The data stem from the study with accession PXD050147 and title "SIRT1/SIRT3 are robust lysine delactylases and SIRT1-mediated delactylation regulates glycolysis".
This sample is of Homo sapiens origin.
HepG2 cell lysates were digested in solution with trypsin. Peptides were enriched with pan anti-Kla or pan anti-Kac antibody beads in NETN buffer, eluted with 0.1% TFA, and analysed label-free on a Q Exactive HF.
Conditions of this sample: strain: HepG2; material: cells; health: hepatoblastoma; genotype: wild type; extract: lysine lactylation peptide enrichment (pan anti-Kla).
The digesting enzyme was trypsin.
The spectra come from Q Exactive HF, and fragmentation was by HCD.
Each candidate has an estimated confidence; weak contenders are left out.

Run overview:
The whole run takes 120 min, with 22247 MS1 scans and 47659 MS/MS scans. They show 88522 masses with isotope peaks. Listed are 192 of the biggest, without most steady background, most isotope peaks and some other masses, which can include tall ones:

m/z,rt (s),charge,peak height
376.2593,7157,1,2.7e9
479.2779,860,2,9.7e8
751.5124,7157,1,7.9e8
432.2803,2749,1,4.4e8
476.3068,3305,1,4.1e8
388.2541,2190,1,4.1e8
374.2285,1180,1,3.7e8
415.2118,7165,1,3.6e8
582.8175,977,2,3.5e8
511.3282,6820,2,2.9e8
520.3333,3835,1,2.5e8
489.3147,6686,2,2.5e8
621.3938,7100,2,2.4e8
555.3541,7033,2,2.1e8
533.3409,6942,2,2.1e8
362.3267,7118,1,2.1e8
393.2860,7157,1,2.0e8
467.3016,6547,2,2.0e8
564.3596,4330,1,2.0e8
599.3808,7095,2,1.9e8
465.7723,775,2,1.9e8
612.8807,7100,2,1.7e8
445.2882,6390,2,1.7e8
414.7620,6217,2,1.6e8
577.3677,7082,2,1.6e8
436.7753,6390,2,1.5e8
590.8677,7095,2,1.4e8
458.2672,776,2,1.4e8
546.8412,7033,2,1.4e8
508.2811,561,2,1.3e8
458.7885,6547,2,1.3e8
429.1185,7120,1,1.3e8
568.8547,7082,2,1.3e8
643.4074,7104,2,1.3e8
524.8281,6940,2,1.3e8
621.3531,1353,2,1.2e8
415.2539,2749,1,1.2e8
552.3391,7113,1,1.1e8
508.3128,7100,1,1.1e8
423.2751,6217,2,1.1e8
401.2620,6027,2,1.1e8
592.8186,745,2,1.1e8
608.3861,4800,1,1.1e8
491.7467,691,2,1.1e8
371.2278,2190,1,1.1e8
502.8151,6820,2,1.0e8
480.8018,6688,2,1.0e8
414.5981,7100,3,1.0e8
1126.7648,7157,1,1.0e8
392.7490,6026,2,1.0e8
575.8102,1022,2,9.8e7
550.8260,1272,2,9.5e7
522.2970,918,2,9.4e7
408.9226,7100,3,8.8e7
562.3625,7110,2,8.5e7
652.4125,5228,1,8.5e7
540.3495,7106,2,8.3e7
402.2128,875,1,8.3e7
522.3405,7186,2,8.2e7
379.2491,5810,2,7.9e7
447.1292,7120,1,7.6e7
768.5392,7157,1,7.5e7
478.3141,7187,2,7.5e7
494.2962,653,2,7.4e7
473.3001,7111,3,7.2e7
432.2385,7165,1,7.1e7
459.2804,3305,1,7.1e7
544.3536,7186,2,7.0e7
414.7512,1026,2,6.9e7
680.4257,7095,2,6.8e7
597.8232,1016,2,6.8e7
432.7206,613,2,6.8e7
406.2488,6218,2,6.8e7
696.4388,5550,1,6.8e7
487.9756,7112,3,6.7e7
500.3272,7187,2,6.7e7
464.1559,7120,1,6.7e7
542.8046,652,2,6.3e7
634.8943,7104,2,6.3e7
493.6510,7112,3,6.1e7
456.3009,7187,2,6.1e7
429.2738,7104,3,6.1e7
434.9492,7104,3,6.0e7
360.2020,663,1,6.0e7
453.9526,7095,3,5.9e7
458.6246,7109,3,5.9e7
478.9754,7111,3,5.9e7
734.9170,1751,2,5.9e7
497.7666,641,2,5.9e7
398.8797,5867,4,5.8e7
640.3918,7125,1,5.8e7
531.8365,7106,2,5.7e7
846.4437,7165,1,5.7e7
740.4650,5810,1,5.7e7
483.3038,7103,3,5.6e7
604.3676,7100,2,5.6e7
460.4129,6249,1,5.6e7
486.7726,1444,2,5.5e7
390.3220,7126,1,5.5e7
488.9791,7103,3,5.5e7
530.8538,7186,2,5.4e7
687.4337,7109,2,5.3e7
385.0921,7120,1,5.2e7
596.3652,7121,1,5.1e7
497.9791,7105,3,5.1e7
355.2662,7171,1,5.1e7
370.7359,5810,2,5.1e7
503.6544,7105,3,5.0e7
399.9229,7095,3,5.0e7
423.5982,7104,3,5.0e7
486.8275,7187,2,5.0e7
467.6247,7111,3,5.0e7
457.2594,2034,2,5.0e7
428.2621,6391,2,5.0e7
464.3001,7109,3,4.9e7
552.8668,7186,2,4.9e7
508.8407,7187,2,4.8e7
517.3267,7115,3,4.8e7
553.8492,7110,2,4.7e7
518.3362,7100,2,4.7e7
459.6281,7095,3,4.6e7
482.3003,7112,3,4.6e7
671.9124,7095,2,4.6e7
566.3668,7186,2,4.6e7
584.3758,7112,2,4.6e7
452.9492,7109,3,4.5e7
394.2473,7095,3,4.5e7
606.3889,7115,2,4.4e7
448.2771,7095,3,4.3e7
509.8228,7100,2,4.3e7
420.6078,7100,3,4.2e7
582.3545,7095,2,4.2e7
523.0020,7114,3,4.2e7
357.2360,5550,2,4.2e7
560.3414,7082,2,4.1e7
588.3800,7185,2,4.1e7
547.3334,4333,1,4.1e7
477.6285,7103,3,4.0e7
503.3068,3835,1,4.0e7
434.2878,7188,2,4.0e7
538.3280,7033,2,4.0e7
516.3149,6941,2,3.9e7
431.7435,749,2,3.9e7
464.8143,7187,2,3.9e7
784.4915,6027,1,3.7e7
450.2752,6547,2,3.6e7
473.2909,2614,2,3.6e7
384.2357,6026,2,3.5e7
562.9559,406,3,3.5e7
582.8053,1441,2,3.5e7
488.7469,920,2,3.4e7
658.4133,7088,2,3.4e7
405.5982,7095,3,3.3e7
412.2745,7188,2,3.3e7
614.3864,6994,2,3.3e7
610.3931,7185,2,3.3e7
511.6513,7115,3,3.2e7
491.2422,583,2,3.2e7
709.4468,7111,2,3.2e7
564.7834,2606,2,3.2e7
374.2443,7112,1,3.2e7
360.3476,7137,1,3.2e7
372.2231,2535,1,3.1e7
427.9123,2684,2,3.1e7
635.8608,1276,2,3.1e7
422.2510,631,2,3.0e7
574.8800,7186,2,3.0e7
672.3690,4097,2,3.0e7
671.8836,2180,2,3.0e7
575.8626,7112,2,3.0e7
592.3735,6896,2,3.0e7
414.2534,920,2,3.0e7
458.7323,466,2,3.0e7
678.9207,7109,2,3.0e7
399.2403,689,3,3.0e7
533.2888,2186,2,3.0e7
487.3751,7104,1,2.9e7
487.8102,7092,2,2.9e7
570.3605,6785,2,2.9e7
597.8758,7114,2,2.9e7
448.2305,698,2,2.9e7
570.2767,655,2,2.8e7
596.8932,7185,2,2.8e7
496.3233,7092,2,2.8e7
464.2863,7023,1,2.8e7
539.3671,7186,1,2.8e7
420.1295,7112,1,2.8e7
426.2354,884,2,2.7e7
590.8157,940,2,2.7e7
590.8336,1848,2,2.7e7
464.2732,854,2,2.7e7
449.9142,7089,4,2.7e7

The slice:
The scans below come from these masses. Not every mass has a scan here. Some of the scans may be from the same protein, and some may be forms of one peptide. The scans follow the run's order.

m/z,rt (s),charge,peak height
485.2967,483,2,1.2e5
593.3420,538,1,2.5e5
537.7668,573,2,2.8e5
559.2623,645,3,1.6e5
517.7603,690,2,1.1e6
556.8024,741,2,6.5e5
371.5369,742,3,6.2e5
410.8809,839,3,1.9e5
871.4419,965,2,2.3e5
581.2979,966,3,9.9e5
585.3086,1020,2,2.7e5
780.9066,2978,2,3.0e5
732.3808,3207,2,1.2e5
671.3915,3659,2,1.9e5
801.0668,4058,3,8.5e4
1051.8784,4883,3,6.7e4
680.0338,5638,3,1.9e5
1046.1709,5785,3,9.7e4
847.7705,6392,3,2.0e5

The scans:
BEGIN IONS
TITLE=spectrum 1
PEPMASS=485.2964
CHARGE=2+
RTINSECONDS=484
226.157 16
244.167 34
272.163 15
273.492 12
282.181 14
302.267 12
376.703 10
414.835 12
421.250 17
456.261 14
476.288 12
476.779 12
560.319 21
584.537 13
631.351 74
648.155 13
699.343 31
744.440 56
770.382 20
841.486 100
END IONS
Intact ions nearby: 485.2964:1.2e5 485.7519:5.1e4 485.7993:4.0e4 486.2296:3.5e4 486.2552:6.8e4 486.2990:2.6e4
Putative IDs:
* KPLAAK[Lactyl]NR, probability 0.85
Explained peaks: 226.157 (b2) | 244.167 (int(AK[Lactyl]-28)) | 272.163 (int(AK[Lactyl])) | 282.181 (int(PLA)) | 421.250 (y7^2) | 476.288 (p-18^2) | 476.779 (p-17^2) | 560.319 (y4) | 631.351 (y5) | 744.440 (y6) | 841.486 (y7)

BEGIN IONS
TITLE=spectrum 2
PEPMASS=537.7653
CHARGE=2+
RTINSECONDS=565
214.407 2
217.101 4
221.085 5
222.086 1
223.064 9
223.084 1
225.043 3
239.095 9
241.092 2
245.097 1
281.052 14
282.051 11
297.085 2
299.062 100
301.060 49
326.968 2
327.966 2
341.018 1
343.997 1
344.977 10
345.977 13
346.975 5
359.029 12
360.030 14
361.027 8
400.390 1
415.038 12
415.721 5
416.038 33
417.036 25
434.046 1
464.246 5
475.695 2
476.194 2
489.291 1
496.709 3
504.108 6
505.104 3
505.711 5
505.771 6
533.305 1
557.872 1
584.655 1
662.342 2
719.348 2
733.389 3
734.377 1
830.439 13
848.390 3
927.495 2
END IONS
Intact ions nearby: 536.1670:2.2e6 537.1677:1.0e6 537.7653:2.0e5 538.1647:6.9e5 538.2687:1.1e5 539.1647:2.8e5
Putative IDs:
* M[Oxidation]PPAEK[Lactyl]ASR, probability 0.35
Explained peaks: 217.101 (a2) | 245.097 (b2) | 415.721 (y7^2) | 464.246 (y8^2) | 505.771 (p-64^2) | 533.305 (y4) | 662.342 (y5) | 733.389 (y6) | 830.439 (y7) | 927.495 (y8)

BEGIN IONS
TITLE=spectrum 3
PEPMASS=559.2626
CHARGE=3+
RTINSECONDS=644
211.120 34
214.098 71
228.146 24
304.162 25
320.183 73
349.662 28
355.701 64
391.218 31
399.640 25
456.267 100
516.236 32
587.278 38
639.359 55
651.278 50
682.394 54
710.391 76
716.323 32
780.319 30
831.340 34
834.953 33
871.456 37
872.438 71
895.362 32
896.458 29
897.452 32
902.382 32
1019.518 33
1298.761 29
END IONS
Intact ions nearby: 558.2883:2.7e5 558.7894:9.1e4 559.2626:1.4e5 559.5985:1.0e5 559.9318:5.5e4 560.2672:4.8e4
Putative IDs:
* ARPGGK[Lactyl]AADEAM[Oxidation]EER, probability 0.85
Explained peaks: 211.120 (b2-17) | 228.146 (b2) | 304.162 (y2) | 320.183 (b6^2) | 355.701 (b7^2) | 391.218 (b8^2) | 587.278 (y5-64) | 639.359 (b6) | 651.278 (y5) | 710.391 (b7) | 716.323 (y6-64) | 780.319 (y6) | 896.458 (b9) | 902.382 (y8-64)

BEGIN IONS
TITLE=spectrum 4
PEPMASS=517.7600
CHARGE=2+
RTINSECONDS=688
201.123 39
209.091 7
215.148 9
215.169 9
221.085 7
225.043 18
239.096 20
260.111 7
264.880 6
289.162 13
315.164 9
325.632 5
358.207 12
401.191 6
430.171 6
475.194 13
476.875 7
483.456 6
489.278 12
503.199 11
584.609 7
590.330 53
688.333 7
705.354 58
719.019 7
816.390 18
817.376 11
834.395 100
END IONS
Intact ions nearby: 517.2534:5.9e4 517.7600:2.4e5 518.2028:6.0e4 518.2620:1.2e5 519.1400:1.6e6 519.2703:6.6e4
Putative IDs:
* SLEDTK[Lactyl]NR, probability 0.75
Explained peaks: 201.123 (b2) | 289.162 (y2) | 315.164 (int(K[Lactyl]N)) | 489.278 (y3) | 590.330 (y4) | 688.333 (y5-17) | 705.354 (y5) | 816.390 (y6-18) | 817.376 (y6-17) | 834.395 (y6)

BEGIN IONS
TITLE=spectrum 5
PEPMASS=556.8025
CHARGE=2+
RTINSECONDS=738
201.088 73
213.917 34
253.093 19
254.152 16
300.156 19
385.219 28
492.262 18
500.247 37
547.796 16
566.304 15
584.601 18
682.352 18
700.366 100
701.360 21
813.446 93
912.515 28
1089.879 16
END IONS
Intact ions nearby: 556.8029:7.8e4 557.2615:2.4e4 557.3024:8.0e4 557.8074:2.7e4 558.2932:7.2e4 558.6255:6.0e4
Putative IDs:
* EAVLK[Lactyl]DHTK, probability 0.90
Explained peaks: 201.088 (b2) | 253.093 (int(DH)) | 300.156 (b3) | 385.219 (y3) | 500.247 (y4) | 547.796 (p-18^2) | 682.352 (y5-18) | 700.366 (y5) | 813.446 (y6) | 912.515 (y7)

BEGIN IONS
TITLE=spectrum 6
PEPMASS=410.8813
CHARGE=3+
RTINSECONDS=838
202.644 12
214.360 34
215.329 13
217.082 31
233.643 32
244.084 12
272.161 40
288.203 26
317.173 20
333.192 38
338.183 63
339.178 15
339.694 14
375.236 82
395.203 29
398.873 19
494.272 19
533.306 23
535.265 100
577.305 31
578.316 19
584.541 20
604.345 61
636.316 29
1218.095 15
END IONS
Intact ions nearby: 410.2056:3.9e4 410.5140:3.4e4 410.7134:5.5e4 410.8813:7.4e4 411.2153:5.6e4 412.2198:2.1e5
Putative IDs:
* K[Lactyl]HGVTTC[Carbamidomethyl]SLR, probability 0.90
Explained peaks: 288.203 (y2) | 338.183 (b2) | 375.236 (y3) | 395.203 (b3) | 494.272 (b4) | 535.265 (y4) | 577.305 (b5-18) | 636.316 (y5)

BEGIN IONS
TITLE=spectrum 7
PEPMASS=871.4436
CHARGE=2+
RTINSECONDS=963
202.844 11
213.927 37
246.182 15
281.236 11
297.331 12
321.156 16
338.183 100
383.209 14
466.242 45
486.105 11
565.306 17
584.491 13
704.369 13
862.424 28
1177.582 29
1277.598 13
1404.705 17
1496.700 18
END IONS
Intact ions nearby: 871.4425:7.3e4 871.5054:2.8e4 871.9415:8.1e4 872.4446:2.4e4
Putative IDs:
* K[Lactyl]HQVSVEGTNQTDVK, probability 0.40
Explained peaks: 246.182 (y2) | 321.156 (b2-17) | 338.183 (b2) | 466.242 (b3) | 565.306 (b4) | 704.369 (y6) | 862.424 (y8) | 1177.582 (y11) | 1404.705 (y13) | 1496.700 (b13)

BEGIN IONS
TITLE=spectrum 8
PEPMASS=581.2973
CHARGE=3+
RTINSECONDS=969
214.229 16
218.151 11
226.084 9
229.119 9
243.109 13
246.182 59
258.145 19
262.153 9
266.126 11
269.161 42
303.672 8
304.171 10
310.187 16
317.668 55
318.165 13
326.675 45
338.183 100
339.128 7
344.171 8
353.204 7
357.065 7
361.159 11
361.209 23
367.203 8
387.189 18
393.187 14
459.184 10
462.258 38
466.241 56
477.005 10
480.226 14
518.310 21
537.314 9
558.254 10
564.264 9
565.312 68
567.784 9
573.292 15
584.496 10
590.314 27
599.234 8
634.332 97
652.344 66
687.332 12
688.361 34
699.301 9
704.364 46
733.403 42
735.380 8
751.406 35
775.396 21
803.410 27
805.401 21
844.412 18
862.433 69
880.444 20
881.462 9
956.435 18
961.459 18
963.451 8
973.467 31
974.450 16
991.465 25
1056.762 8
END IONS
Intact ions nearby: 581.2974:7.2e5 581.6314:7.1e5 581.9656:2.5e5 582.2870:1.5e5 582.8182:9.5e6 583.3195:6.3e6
Putative IDs:
* K[Lactyl]HQVSVEGTNQTDVK, probability 0.90
Explained peaks: 229.119 (int(VE)) | 243.109 (int(NQ)) | 246.182 (y2) | 266.126 (int(HQ)) | 310.187 (a2) | 317.668 (b5-18^2) | 318.165 (b5-17^2) | 326.675 (b5^2) | 338.183 (b2) | 344.171 (y6-17^2) | 361.209 (y3) | 367.203 (b6-18^2) | 387.189 (int(VEGT)) | 459.184 (int(NQTD)) | 462.258 (y4) | 466.241 (b3) | 537.314 (a4) | 565.312 (b4) | 567.784 (b10-18^2) | 573.292 (y5-17) | 590.314 (y5) | 634.332 (b5-18) | 652.344 (b5) | 687.332 (y6-17) | 704.364 (y6) | 733.403 (b6-18) | 751.406 (b6) | 805.401 (y7) | 844.412 (y8-18) | 862.433 (y8) | 880.444 (b7) | 973.467 (y9-18) | 974.450 (y9-17) | 991.465 (y9)

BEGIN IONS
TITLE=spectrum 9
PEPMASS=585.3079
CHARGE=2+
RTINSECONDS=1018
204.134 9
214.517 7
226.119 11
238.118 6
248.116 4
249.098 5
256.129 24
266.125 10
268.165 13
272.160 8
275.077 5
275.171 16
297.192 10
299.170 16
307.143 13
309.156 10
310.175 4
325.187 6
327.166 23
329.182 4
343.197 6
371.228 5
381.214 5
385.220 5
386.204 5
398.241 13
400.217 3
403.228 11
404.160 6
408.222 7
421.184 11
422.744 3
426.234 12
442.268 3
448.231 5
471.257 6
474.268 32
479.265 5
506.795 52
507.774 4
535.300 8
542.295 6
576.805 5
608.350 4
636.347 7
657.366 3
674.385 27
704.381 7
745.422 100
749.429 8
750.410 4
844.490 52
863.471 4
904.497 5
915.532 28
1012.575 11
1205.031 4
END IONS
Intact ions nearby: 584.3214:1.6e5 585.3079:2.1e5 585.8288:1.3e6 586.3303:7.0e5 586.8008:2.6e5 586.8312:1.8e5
Putative IDs:
* HQK[Lactyl]GLLNC[Carbamidomethyl]K, probability 0.40
Explained peaks: 248.116 (b2-18) | 249.098 (b2-17) | 266.125 (b2) | 307.143 (y2) | 404.160 (y3-17) | 421.184 (y3) | 448.231 (b3-18) | 608.350 (a5) | 636.347 (b5) | 704.381 (y6) | 749.429 (b6) | 863.471 (b7) | 904.497 (y7)

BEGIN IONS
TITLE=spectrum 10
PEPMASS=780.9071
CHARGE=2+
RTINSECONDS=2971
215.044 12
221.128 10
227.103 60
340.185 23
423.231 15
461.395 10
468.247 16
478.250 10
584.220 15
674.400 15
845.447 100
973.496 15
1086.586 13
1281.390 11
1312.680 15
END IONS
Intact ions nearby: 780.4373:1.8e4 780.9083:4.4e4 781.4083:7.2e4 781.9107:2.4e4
Putative IDs:
* FTPELQPK[Lactyl]ASQSR, probability 0.40
Explained peaks: 221.128 (a2) | 227.103 (int(PE)) | 340.185 (int(PEL)) | 423.231 (y7^2) | 468.247 (int(PELQ)) | 478.250 (y8-18^2) | 845.447 (y7) | 973.496 (y8) | 1086.586 (y9) | 1312.680 (y11)

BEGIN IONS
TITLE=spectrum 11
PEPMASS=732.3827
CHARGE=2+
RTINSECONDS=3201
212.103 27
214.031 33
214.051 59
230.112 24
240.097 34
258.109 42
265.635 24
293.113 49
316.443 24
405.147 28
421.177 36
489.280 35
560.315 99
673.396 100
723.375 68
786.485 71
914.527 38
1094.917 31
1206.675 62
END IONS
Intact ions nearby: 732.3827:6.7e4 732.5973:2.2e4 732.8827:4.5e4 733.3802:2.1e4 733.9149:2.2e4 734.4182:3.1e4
Putative IDs:
* QEYEQLIAK[Lactyl]NR, probability 0.90
Explained peaks: 230.112 (a2) | 240.097 (b2-18) | 258.109 (b2) | 293.113 (int(EY)) | 421.177 (b3) | 489.280 (y3) | 560.315 (y4) | 673.396 (y5) | 723.375 (p-18^2) | 786.485 (y6)

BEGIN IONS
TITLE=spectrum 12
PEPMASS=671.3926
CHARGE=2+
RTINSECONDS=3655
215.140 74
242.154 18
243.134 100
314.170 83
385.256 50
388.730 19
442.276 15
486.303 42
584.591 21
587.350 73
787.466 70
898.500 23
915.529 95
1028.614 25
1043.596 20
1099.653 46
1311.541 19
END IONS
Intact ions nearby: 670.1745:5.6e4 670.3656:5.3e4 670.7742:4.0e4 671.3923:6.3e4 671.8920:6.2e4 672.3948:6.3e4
Putative IDs:
* LEALQK[Lactyl]TTPIR, probability 0.90
Explained peaks: 215.140 (a2) | 243.134 (b2) | 314.170 (b3) | 385.256 (y3) | 486.303 (y4) | 587.350 (y5) | 787.466 (y6) | 898.500 (y7-17) | 915.529 (y7) | 1028.614 (y8) | 1099.653 (y9)

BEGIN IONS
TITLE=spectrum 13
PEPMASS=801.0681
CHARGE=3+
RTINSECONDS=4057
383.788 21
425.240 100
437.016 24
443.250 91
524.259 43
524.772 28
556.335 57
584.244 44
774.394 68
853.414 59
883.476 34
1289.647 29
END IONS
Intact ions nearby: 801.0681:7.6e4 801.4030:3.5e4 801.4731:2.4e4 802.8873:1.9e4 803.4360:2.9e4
Putative IDs:
* GGRPNEIEPPPPEM[Oxidation]PPWQK[Lactyl]R isolated at M+1, probability 0.40
Explained peaks: 524.259 (b10^2) | 774.394 (y12^2) | 853.414 (b8) | 883.476 (y6)

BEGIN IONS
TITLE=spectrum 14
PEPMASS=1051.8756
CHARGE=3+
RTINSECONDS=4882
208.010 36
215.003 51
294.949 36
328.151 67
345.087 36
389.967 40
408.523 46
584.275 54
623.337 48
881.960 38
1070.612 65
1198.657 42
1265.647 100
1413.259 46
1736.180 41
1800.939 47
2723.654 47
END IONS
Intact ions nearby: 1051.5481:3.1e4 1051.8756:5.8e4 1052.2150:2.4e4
Putative IDs:
* TPEPVVPTAPEPHPTTSTDQPVTPK[Lactyl]LTSR isolated at M+1, probability 0.40
Explained peaks: 328.151 (b3) | 623.337 (b6) | 1070.612 (y9) | 1198.657 (y10) | 1265.647 (y23^2) | 1413.259 (y26^2) | 1800.939 (y16)

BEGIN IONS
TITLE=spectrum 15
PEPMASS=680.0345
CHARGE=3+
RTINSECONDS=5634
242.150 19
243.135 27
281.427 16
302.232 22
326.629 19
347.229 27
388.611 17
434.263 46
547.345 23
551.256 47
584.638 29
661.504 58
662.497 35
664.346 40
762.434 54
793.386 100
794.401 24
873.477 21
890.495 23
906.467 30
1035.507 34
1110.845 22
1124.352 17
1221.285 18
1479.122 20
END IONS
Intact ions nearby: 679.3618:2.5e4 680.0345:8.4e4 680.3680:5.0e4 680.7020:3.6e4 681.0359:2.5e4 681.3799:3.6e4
Putative IDs:
* HGVQELEIELQSQLSK[Lactyl]K, probability 0.90
Explained peaks: 242.150 (int(LQ)) | 243.135 (int(EL)) | 347.229 (y2) | 434.263 (y3) | 547.345 (y4) | 551.256 (b5) | 664.346 (b6) | 762.434 (y6) | 793.386 (b7) | 794.401 (b14-17^2) | 873.477 (y7-17) | 890.495 (y7) | 906.467 (b8) | 1035.507 (b9)

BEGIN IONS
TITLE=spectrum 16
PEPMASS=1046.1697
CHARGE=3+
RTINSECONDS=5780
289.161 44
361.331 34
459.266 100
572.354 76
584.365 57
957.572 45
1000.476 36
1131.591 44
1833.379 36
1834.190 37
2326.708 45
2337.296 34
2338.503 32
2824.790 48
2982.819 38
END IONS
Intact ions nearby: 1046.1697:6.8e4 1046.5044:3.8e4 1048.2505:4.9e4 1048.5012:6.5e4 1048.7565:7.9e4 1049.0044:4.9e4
Putative IDs:
* EIETYHNLLEGGQEDFESSGAGK[Lactyl]IGLGGR isolated at M+1, probability 0.40
Explained peaks: 289.161 (y3) | 459.266 (y5) | 572.354 (y6) | 1000.476 (b8) | 1131.591 (y12)

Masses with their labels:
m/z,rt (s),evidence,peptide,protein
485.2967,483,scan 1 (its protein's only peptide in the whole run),KPLAAK[Lactyl]NR,RSU1 (rests on one peptide)
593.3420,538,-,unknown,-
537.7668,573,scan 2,M[Oxidation]PPAEK[Lactyl]ASR (only a guess),"MDC1, if the peptide is right"
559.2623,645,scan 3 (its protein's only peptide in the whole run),ARPGGK[Lactyl]AADEAM[Oxidation]EER,TRMT1 (rests on one peptide)
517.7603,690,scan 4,SLEDTK[Lactyl]NR (uncertain),"KRT9 (or a close relative), a contaminant, if the peptide is right"
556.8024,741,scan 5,EAVLK[Lactyl]DHTK,MDC1
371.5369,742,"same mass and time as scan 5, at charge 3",EAVLK[Lactyl]DHTK,MDC1
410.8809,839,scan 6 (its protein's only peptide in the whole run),K[Lactyl]HGVTTC[Carbamidomethyl]SLR,RREB1 (or a close relative) (rests on one peptide)
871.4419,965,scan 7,K[Lactyl]HQVSVEGTNQTDVK (only a guess),"MDC1, if the peptide is right"
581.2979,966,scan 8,K[Lactyl]HQVSVEGTNQTDVK,MDC1
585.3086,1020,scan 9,HQK[Lactyl]GLLNC[Carbamidomethyl]K (only a guess),"MDC1, if the peptide is right"
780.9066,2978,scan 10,FTPELQPK[Lactyl]ASQSR (only a guess),"MDC1, if the peptide is right"
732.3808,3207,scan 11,QEYEQLIAK[Lactyl]NR,"KRT9 (or a close relative), a contaminant"
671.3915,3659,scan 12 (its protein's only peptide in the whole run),LEALQK[Lactyl]TTPIR,MORC2 (rests on one peptide)
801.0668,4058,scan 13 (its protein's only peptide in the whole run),GGRPNEIEPPPPEM[Oxidation]PPWQK[Lactyl]R isolated at M+1 (only a guess),"FAM98A (or a close relative), if the peptide is right (rests on one peptide)"
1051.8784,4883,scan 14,TPEPVVPTAPEPHPTTSTDQPVTPK[Lactyl]LTSR isolated at M+1 (only a guess),"MDC1, if the peptide is right"
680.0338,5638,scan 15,HGVQELEIELQSQLSK[Lactyl]K,"KRT9 (or a close relative), a contaminant"
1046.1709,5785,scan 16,EIETYHNLLEGGQEDFESSGAGK[Lactyl]IGLGGR isolated at M+1 (only a guess),"KRT9 (or a close relative), a contaminant, if the peptide is right"
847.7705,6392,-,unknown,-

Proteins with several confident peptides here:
- Scans 5 and 8: 2 peptides of Mediator of DNA damage checkpoint protein 1 (MDC1, Q14676). These scans cover residues 468-476 and 540-554 of its 2089 residues. Scans 2, 7, 9, 10 and 14 may belong here too.
- Scans 11 and 15: 2 peptides of Keratin, type I cytoskeletal 9 (KRT9, P35527), a common contaminant. These scans cover residues 328-338 and 375-391 of its 623 residues. Scans 4 and 16 may belong here too.